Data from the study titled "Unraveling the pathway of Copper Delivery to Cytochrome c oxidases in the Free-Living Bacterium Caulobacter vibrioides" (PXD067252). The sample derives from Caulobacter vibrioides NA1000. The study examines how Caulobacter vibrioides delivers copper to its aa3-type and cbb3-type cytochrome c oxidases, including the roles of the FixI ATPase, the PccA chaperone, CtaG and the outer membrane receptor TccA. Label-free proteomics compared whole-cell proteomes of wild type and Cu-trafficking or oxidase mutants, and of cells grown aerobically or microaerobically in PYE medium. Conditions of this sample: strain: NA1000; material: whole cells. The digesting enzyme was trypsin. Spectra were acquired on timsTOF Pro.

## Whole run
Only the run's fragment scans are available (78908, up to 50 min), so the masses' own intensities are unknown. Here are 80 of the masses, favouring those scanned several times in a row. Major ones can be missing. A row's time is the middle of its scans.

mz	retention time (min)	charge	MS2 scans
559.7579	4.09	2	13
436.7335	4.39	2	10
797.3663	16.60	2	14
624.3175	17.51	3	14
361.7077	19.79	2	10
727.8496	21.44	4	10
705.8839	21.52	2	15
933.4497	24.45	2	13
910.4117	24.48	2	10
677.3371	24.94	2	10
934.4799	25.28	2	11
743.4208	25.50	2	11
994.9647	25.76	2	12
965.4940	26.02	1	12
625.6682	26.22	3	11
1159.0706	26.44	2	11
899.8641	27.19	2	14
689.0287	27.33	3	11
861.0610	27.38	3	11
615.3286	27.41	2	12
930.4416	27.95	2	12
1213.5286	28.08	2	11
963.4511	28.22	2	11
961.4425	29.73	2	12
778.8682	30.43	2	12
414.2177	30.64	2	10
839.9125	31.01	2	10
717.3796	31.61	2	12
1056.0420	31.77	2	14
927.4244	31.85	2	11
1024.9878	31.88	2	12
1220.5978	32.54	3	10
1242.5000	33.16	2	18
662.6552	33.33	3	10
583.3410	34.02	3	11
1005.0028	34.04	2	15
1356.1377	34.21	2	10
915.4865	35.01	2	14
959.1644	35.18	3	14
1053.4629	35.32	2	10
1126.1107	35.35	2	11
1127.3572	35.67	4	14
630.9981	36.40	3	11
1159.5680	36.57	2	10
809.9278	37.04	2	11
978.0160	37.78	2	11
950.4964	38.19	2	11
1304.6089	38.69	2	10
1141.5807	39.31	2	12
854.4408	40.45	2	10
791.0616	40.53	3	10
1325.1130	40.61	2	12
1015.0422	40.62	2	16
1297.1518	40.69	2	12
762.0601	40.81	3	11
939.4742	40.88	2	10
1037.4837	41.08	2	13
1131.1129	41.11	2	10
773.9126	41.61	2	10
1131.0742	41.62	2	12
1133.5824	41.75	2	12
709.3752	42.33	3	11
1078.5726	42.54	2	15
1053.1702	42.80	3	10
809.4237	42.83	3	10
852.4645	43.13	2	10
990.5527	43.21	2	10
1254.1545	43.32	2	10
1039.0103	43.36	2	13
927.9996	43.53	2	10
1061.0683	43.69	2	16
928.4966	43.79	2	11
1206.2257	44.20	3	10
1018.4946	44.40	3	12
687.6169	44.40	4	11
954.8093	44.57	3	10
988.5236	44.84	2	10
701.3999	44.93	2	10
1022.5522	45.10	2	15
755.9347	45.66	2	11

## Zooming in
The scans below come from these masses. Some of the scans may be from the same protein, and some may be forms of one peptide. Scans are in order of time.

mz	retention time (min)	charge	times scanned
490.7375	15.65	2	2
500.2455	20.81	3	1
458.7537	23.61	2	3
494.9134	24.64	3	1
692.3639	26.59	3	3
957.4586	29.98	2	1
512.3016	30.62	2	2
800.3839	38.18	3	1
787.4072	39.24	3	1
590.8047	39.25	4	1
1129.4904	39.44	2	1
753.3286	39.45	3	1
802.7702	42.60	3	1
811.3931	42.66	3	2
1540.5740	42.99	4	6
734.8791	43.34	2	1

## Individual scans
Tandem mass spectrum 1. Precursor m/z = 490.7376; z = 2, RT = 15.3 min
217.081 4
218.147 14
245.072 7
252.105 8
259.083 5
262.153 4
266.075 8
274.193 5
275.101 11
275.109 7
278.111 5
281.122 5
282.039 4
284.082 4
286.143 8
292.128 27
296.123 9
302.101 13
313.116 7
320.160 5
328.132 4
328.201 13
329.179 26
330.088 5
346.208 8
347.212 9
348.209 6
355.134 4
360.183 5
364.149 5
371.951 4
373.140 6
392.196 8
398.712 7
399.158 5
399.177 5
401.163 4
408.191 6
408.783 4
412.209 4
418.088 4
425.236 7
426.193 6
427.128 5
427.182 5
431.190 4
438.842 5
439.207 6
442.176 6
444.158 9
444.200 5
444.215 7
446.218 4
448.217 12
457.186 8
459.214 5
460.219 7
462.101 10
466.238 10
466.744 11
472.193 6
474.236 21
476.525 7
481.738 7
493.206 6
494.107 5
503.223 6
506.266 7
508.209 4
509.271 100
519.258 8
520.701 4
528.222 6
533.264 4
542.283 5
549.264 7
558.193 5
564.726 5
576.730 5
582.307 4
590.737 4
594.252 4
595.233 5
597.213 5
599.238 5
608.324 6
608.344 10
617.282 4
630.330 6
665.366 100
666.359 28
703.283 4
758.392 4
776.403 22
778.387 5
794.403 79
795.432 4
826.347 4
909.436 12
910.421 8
Peptide call: ADEGVYQAK
Estimated probability: 0.99
Competing matches: n/a
Source protein: Response regulator PleD (pleD, B8GZM2)
Interpreted peaks:
218.147  y2
286.143  internal-EGV
302.101  internal-DEG
320.160  internal-GVY
328.201  y3-H2O
329.179  y3-NH3
346.208  y3
373.140  b4
446.218  y8-H2O^2
448.217  internal-GVYQ
481.738  precursor-H2O^2
509.271  y4
608.344  y5
665.366  y6
776.403  y7-H2O
794.403  y7
909.436  y8

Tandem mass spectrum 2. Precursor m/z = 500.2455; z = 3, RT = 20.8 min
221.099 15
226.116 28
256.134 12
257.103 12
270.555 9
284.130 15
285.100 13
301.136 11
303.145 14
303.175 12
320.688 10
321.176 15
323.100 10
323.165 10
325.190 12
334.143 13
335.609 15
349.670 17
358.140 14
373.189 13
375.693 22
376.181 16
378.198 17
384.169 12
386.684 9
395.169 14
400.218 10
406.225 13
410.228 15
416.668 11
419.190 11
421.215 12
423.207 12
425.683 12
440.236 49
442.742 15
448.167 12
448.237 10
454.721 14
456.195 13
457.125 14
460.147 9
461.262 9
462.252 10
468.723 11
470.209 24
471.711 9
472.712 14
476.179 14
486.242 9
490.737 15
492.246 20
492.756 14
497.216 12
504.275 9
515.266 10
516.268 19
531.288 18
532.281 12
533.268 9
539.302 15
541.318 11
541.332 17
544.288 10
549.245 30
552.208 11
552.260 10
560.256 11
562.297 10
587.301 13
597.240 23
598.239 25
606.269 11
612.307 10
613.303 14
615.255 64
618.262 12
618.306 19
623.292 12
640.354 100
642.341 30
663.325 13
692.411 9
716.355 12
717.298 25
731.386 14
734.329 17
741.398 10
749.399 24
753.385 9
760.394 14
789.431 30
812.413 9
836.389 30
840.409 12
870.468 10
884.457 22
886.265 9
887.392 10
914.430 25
Peptide call: M(+15.99)HVSGSPFTVAHGR
Estimated probability: 0.90
Competing matches: n/a
Source protein: Response regulator PleD (pleD, B8GZM2)
Interpreted peaks:
257.103  a2
285.100  b2
384.169  b3
423.207  y4-NH3
440.236  y4
442.742  y8^2
471.711  b9-H2O^2
539.302  y5
597.240  b6-H2O
615.255  b6
640.354  y6
884.457  y8

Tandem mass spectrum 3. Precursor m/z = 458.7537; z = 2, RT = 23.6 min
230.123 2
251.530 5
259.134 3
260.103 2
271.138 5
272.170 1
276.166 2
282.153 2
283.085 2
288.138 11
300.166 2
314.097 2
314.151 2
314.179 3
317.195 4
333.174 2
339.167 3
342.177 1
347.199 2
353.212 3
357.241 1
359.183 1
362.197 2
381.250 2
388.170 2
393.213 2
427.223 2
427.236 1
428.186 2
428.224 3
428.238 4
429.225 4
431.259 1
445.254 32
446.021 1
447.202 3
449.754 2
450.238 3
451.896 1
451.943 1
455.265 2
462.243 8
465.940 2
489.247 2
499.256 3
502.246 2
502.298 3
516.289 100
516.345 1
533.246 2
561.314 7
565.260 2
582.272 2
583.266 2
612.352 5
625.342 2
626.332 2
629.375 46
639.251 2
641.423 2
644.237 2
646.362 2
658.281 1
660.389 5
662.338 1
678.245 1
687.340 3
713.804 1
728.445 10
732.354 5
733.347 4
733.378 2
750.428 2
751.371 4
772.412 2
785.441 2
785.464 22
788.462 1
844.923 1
Peptide call: MGVIAGAAAR
Estimated probability: 0.99
Competing matches: n/a
Source protein: Response regulator PleD (pleD, B8GZM2)
Interpreted peaks:
288.138  b3
300.166  y3-NH3
317.195  y3
428.224  y5-NH3
445.254  y5
449.754  precursor-H2O^2
450.238  precursor-NH3^2
516.289  y6
612.352  y7-NH3
629.375  y7
728.445  y8
785.464  y9

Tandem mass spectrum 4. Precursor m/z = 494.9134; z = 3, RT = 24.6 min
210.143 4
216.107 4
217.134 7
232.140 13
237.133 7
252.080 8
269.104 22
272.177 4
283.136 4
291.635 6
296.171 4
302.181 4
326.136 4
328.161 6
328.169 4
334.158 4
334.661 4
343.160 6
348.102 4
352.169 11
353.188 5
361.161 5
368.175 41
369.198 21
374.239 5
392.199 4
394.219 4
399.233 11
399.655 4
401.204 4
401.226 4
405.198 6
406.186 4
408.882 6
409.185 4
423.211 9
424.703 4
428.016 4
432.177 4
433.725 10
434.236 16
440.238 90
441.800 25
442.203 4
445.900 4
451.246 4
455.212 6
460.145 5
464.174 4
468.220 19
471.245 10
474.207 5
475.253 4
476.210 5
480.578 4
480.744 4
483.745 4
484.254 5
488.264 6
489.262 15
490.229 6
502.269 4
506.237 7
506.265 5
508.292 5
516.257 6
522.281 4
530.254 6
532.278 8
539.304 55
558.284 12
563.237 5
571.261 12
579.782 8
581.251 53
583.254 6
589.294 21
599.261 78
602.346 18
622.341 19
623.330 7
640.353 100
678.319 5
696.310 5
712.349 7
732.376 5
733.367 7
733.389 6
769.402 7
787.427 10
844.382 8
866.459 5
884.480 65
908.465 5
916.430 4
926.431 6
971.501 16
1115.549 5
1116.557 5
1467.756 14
Compared with scan 2, this peptide measures about 16.00 Da lighter. Recurring here: that scan's y4, y5 and y6. Shifted by that mass: that scan's b2 to 269.104, b3 to 368.175, b6 to 599.261.
Peptide call: MHVSGSPFTVAHGR
Estimated probability: 0.99
Competing matches: n/a
Source protein: Response regulator PleD (pleD, B8GZM2)
Interpreted peaks:
232.140  y2
237.133  internal-HV
269.104  b2
352.169  y3-NH3
368.175  b3
369.198  y3
394.219  y7^2
423.211  y4-NH3
440.238  y4
455.212  b4
522.281  y5-NH3
539.304  y5
558.284  y11^2
571.261  a6
581.251  b6-H2O
599.261  b6
622.341  y6-H2O
623.330  y6-NH3
640.353  y6
696.310  b7
769.402  y7-H2O
787.427  y7
866.459  y8-H2O
884.480  y8
926.431  b9-H2O
971.501  y9
1115.549  y11
1116.557  y11 isotope

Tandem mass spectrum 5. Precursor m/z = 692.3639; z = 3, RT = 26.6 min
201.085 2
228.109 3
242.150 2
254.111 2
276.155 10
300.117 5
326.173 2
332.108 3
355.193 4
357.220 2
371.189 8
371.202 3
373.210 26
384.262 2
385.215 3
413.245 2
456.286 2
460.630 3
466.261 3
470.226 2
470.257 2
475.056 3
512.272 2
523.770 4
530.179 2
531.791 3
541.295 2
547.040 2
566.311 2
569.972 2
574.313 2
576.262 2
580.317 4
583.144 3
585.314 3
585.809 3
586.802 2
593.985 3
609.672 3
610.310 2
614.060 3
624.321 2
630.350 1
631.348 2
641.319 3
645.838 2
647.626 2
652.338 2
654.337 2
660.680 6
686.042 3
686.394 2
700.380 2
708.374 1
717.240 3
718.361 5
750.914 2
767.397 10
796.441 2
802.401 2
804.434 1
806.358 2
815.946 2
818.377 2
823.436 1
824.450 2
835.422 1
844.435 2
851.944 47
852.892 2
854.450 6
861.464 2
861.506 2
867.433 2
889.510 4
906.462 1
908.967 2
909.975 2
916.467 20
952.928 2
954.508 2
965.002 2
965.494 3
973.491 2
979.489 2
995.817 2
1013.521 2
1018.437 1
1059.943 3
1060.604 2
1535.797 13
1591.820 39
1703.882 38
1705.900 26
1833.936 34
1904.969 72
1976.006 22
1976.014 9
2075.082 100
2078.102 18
Peptide call: VAAELGVEHRPVIESDPEK
Estimated probability: 0.99
Competing matches: n/a
Source protein: Response regulator PleD (pleD, B8GZM2)
Interpreted peaks:
242.150  b3
276.155  y2
332.108  internal-ESD
355.193  y3-H2O
371.189  b4
373.210  y3
466.261  b5-H2O
470.226  y4-H2O
531.791  b10^2
541.295  b6
580.317  b11^2
585.314  y10^2
641.319  internal-PVIESD
686.394  b13^2
718.361  y12^2
750.914  b14^2
844.435  y15-NH3^2
851.944  b16^2
906.462  b9
908.967  y16-NH3^2
916.467  y8
965.002  b18^2
979.489  y18-H2O^2
1013.521  y9
1591.820  y14
1833.936  y16
1904.969  y17
1976.006  y18
2075.082  precursor

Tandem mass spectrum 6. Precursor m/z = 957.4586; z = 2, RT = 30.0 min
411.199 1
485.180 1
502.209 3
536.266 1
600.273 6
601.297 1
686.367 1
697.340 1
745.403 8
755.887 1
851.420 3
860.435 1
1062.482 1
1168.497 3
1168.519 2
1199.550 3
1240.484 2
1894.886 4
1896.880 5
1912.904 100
Peptide call: no confident match
Seems to contain ions of: NGAC(+57.02)VVIHSDDPIMTQR/2 at m/z 956.95, with b5 502.209, y6 745.403, b8 851.420, y7 860.435, y9 1062.482, y10 1199.550

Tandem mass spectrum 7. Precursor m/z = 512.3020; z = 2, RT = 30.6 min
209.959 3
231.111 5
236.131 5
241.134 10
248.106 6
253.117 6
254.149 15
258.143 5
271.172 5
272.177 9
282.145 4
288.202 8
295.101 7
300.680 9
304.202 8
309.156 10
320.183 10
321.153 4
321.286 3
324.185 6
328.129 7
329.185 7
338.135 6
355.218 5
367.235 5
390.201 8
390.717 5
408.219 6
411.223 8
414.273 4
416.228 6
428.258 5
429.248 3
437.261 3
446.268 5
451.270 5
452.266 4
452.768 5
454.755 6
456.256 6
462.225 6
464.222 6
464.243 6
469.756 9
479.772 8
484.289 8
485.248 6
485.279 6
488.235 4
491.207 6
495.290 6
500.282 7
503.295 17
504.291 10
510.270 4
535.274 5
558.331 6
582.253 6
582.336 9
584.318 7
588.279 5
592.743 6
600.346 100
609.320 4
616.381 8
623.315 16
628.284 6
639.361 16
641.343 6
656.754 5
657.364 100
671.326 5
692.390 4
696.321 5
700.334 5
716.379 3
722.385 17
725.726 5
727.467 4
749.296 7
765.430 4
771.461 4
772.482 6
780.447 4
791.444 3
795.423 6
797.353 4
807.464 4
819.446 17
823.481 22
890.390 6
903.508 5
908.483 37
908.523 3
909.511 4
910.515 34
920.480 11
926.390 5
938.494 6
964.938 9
Peptide call: not identified

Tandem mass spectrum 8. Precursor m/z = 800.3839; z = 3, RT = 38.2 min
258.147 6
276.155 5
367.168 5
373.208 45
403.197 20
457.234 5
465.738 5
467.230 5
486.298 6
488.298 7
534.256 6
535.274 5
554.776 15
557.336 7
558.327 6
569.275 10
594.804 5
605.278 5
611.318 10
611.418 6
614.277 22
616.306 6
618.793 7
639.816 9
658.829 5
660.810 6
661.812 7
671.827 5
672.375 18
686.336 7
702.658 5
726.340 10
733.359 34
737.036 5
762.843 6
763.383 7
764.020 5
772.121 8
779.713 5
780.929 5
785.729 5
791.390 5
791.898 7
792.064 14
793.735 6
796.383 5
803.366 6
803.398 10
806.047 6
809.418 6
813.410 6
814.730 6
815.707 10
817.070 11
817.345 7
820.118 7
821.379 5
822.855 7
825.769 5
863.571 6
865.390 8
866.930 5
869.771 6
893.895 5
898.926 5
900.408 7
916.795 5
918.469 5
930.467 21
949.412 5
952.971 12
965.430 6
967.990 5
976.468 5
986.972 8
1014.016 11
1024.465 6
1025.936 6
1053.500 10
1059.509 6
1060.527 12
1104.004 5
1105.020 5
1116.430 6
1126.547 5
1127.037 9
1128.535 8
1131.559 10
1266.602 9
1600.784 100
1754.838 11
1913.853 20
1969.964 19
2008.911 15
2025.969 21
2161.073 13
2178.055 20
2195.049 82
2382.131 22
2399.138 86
Peptide call: FGPETIIHGDC(+57.02)IEQMNALPEK
Estimated probability: 0.99
Competing matches: n/a
Source protein: DNA methyltransferase CcrM (ccrMIM, B8GZ33)
Interpreted peaks:
258.147  y2-H2O
276.155  y2
373.208  y3
457.234  y8-NH3^2
465.738  y8^2
486.298  y4
534.256  b10^2
557.336  y5
605.278  b11-H2O^2
614.277  b11^2
661.812  b12-H2O^2
726.340  b13-H2O^2
821.379  y14^2
930.467  y8
976.468  y17-NH3^2
1053.500  b19-H2O^2
1059.509  y9
1126.547  y20^2
1127.037  b20^2
1754.838  y15
1913.853  b17
2008.911  b18-H2O
2178.055  y19-NH3
2195.049  y19
2399.138  precursor

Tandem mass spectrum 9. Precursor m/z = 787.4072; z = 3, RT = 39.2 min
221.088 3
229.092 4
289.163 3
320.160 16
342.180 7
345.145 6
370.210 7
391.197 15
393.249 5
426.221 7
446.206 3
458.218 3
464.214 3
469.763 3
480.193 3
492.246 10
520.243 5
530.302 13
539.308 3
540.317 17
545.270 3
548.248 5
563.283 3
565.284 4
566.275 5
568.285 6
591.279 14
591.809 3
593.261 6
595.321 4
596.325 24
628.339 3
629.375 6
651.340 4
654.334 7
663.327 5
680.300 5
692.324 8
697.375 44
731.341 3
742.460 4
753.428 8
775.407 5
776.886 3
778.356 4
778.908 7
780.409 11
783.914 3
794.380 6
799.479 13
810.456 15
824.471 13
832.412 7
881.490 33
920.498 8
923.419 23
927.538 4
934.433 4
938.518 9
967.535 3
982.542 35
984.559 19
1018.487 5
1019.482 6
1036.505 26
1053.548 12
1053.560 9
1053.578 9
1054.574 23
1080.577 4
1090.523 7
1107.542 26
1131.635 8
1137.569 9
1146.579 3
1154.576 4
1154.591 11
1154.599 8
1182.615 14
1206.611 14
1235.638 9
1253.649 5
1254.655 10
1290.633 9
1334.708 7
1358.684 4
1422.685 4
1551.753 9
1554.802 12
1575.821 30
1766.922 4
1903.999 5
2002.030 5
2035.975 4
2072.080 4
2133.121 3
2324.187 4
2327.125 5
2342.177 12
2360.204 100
Peptide call: NNLDHSLELAVTDQLTGLHNR
Estimated probability: 0.99
Competing matches: n/a
Source protein: Response regulator PleD (pleD, B8GZM2)
Interpreted peaks:
229.092  b2
289.163  y2
342.180  b3
426.221  y3
469.763  y8^2
539.308  y4
545.270  b10-H2O^2
596.325  y5
654.334  b12^2
697.375  y6
775.407  y14-NH3^2
783.914  y14^2
794.380  b7
810.456  y7
832.412  b15^2
920.498  y8-H2O
923.419  b8
938.518  y8
1018.487  b9-H2O
1019.482  b9-NH3
1036.505  b9
1053.548  y9
1090.523  b10-NH3
1107.542  b10
1137.569  y10-NH3
1154.591  y10
1206.611  b11
1235.638  y11-H2O
1253.649  y11
1290.633  b12-NH3
1422.685  b13
1766.922  y16
1903.999  y17
2002.030  y18-NH3
2360.204  precursor
Looks chimeric with: GYVAEATGANVFFVK/2 at m/z 786.91, with b3 320.160, b4 391.197, y3 393.249, b5 520.243, y4 540.317, b6 591.279, b7 692.324, y6 753.428, y7 824.471, y8 881.490, b10 934.433, y9 982.542, y10 1053.578, y11 1182.615

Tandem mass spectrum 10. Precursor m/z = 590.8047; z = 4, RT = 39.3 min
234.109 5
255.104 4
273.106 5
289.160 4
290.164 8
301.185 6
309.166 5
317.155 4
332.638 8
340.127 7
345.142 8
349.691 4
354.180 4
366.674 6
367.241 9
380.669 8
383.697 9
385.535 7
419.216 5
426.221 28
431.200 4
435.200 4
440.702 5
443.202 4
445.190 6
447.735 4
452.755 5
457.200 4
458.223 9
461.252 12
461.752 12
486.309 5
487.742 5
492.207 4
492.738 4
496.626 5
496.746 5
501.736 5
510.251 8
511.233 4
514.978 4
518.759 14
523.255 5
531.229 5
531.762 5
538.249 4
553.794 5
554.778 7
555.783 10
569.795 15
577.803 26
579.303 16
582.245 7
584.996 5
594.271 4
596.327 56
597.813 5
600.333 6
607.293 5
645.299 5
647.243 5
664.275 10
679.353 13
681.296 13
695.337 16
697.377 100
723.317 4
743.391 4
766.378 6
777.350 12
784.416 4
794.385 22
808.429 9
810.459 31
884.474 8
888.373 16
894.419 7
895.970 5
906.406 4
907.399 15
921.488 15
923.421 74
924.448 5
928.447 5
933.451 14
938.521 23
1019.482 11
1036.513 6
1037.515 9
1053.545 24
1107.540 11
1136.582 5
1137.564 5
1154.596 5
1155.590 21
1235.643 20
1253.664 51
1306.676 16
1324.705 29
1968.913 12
The same neutral mass as scan 9, at another charge and at about the same time. Shared peaks include that scan's y3, y5, y6, y7, y8, y9, y10 and y11.
Peptide call: NNLDHSLELAVTDQLTGLHNR
Estimated probability: 0.99
Competing matches: n/a
Source protein: Response regulator PleD (pleD, B8GZM2)
Interpreted peaks:
289.160  y2
332.638  b6-NH3^2
340.127  internal-DHS
345.142  internal-TDQ
385.535  y10^3
426.221  y3
457.200  b4
458.223  internal-TDQL
461.252  y8-NH3^2
461.752  y8-NH3^2 isotope
510.251  b9-NH3^2
518.759  b9^2
577.803  y10^2
579.303  y5-NH3
594.271  b5
596.327  y5
664.275  b6-NH3
679.353  y6-H2O
681.296  b6
697.377  y6
777.350  b7-NH3
794.385  b7
810.459  y7
906.406  b8-NH3
921.488  y8-NH3
923.421  b8
938.521  y8
1019.482  b9-NH3
1036.513  b9
1053.545  y9
1107.540  b10
1136.582  y10-H2O
1137.564  y10-NH3
1154.596  y10
1235.643  y11-H2O
1253.664  y11
1306.676  y12-H2O
1324.705  y12

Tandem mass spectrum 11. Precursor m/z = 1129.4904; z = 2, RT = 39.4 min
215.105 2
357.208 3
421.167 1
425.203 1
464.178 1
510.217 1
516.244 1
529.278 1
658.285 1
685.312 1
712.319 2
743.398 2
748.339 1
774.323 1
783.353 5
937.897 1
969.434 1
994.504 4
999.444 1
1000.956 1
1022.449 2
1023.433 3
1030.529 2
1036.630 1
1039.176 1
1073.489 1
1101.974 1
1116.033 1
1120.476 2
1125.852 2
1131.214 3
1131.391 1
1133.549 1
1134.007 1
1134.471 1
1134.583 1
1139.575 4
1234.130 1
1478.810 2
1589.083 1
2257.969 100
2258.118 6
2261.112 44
Peptide call: VDAVDDHWDQFESFAAYDK
Estimated probability: 0.60
Competing matches: n/a
Source protein: DNA methyltransferase CcrM (ccrMIM, B8GZ33), if the peptide is right
Interpreted peaks:
215.105  b2
425.203  y3
783.353  y7-H2O
1022.449  y17^2
1120.476  precursor-H2O^2
2257.969  precursor

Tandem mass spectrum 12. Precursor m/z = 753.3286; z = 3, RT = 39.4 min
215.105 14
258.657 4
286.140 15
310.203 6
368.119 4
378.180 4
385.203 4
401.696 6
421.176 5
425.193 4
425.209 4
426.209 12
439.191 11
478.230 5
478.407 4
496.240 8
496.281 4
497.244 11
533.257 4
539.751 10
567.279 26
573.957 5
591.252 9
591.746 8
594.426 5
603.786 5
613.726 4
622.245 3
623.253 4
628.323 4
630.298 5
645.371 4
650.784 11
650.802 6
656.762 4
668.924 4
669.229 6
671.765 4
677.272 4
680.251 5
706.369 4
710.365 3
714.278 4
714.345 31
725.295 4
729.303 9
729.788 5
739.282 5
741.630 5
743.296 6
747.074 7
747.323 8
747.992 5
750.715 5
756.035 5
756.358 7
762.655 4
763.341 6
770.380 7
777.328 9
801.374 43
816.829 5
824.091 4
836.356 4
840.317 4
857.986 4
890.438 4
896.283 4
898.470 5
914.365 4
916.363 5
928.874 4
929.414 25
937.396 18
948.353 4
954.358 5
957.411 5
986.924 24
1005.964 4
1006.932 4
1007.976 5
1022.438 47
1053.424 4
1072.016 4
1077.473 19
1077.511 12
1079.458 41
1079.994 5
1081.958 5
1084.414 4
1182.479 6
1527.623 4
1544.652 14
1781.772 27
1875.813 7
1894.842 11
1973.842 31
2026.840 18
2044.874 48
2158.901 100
Peptide call: VDAVDDHWDQFESFAAYDK
Estimated probability: 0.99
Competing matches: n/a
Source protein: DNA methyltransferase CcrM (ccrMIM, B8GZ33)
Interpreted peaks:
215.105  b2
286.140  b3
368.119  internal-DDH
385.203  b4
425.209  y3
478.230  y4-H2O
496.240  y4
567.279  y5
591.252  b10^2
714.345  y6
729.303  b12^2
747.323  precursor-H2O^3
801.374  y7
928.874  y15-NH3^2
937.396  y15^2
986.924  y16^2
1022.438  y17^2
1053.424  b9
1077.473  y9
1527.623  b13-NH3
1544.652  b13
2026.840  y17-NH3
2158.901  y18

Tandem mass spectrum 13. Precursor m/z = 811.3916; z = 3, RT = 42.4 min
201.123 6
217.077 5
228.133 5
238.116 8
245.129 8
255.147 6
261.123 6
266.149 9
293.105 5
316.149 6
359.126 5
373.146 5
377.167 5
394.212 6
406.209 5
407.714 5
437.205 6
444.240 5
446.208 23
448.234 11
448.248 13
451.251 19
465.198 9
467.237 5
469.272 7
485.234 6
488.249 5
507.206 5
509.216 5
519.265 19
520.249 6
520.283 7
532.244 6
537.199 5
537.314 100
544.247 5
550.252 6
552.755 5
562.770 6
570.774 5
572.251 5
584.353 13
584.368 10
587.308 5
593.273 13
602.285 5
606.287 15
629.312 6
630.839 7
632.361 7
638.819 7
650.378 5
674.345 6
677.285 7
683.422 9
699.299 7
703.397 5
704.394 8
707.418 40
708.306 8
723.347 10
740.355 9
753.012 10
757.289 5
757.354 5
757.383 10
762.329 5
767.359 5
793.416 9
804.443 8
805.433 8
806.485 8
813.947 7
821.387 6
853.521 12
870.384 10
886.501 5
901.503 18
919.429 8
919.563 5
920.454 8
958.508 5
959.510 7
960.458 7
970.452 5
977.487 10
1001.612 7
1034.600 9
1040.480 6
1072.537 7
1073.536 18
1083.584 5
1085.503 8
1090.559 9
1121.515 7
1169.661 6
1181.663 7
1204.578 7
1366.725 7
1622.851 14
Peptide call: LTAEYYEVSTAMDGPTALAMAAR
Estimated probability: 0.90
Competing matches: n/a
Source protein: Response regulator PleD (pleD, B8GZM2)
Interpreted peaks:
394.212  y8-NH3^2
448.234  y4
451.251  y9^2
519.265  y5
629.312  y13-H2O^2
632.361  y6
703.397  y7
723.347  b6-H2O
804.443  y8
870.384  b7
901.503  y9
919.429  y18-NH3^2
958.508  y10
1073.536  y11
1204.578  y12

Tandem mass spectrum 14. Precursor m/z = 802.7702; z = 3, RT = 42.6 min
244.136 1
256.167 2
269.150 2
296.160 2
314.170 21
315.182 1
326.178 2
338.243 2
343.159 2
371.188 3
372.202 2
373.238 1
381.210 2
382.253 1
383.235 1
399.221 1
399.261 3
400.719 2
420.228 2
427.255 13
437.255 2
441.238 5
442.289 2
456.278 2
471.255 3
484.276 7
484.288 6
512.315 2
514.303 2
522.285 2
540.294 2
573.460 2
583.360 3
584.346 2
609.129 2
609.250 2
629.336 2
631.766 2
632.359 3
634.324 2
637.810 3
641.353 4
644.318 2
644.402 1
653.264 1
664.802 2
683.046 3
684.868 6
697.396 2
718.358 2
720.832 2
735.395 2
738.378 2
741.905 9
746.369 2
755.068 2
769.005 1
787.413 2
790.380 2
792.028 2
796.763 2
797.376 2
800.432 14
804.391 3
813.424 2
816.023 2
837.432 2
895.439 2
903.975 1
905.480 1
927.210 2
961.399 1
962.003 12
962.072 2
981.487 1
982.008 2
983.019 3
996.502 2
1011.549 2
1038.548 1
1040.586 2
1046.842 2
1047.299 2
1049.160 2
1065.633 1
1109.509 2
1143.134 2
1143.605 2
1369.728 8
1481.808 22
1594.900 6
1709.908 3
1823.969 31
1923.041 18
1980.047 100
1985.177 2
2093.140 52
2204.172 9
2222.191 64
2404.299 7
Peptide call: ALEIGVNDILSRPIDPQELSAR
Estimated probability: 0.99
Competing matches: n/a
Source protein: Response regulator PleD (pleD, B8GZM2)
Interpreted peaks:
296.160  b3-H2O
314.170  b3
315.182  y3-H2O
343.159  internal-NDI
399.261  a4
400.719  y7^2
427.255  b4
484.276  b5
632.359  b12-H2O^2
641.353  b12^2
684.868  y12^2
697.396  b7
796.763  precursor-H2O^3
800.432  y7
903.975  y16-NH3^2
962.003  y17^2
982.008  y18-NH3^2
1038.548  y19-NH3^2
1481.808  y13
1594.900  y14
1709.908  y15
1823.969  y16
1923.041  y17
1980.047  y18
2093.140  y19
2204.172  y20-H2O
2222.191  y20

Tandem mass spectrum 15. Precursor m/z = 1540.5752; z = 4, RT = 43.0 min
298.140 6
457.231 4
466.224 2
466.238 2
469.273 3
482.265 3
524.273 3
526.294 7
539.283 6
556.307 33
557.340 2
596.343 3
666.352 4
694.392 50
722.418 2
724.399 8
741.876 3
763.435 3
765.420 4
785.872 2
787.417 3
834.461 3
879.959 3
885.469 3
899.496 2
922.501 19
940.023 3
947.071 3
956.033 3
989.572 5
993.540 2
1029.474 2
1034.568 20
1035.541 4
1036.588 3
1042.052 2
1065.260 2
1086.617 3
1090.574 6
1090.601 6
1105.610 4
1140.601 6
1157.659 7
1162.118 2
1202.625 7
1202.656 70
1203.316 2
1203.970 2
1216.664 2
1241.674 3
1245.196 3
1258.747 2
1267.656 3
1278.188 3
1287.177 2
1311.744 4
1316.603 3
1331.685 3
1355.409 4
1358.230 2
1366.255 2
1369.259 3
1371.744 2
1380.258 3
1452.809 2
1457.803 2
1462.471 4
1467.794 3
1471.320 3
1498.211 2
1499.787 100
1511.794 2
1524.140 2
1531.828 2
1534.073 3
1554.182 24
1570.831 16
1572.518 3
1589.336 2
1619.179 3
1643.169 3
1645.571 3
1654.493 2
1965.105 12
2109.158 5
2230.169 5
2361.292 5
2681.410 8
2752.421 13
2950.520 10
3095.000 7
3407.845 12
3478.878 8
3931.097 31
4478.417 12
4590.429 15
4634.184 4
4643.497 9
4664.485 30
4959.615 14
Peptide call: unidentified

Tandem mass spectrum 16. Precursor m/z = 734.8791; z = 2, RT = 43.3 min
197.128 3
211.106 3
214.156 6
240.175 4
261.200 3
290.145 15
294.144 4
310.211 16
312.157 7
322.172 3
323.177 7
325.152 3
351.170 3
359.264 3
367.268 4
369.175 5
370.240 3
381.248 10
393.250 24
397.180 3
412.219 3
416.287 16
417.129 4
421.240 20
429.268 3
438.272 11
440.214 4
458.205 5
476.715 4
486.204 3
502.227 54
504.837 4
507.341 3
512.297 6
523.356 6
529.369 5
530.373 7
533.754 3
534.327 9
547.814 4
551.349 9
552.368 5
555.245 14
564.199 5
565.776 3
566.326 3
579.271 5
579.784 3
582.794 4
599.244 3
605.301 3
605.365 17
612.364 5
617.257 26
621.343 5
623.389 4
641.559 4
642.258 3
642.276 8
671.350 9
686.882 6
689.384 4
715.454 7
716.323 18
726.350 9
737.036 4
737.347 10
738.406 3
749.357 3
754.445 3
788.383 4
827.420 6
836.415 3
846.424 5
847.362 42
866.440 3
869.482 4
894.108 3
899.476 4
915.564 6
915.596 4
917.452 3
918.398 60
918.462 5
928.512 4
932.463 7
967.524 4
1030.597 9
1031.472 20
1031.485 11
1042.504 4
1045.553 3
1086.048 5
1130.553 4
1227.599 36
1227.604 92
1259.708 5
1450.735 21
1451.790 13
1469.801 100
Peptide call: QLPVLAMVDPDDR
Estimated probability: 0.99
Competing matches: n/a
Source protein: Response regulator PleD (pleD, B8GZM2)
Interpreted peaks:
197.128  internal-PV
214.156  a2
290.145  y2
310.211  internal-LPV
312.157  internal-VDP
322.172  b3-NH3
381.248  internal-PVLA
421.240  b4-NH3
438.272  b4
502.227  y4
534.327  b5-NH3
565.776  y10^2
599.244  y5-H2O
605.301  y11-H2O^2
605.365  b6-NH3
617.257  y5
716.323  y6
847.362  y7
918.398  y8
967.524  b9
1031.485  y9
1130.553  y10
1227.604  y11

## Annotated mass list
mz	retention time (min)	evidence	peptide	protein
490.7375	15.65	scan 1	ADEGVYQAK	pleD
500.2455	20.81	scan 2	M(+15.99)HVSGSPFTVAHGR	pleD
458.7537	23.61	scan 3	MGVIAGAAAR	pleD
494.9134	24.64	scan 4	MHVSGSPFTVAHGR	pleD
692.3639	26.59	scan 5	VAAELGVEHRPVIESDPEK	pleD
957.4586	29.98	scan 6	unknown	-
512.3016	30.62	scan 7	unknown	-
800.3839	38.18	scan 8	FGPETIIHGDC(+57.02)IEQMNALPEK	ccrMIM
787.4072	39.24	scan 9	NNLDHSLELAVTDQLTGLHNR	pleD
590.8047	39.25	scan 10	NNLDHSLELAVTDQLTGLHNR	pleD
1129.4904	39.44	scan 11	VDAVDDHWDQFESFAAYDK (uncertain)	ccrMIM, if the peptide is right
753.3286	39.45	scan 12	VDAVDDHWDQFESFAAYDK	ccrMIM
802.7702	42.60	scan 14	ALEIGVNDILSRPIDPQELSAR	pleD
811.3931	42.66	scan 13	LTAEYYEVSTAMDGPTALAMAAR	pleD
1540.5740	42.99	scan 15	unknown	-
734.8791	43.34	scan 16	QLPVLAMVDPDDR	pleD

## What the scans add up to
- Scans 1, 2, 3, 4, 5, 9, 10, 13, 14 and 16: 8 peptides of Response regulator PleD (pleD, B8GZM2). These scans cover residues 22-44, 139-148, 169-187, 225-237, 243-264, 280-300, 393-406 and 434-442 of its 454 residues.
- Scans 8 and 12: 2 peptides of DNA methyltransferase CcrM (ccrMIM, B8GZ33). These scans cover residues 3-23 and 50-68 of its 358 residues. Scan 11 may belong here too.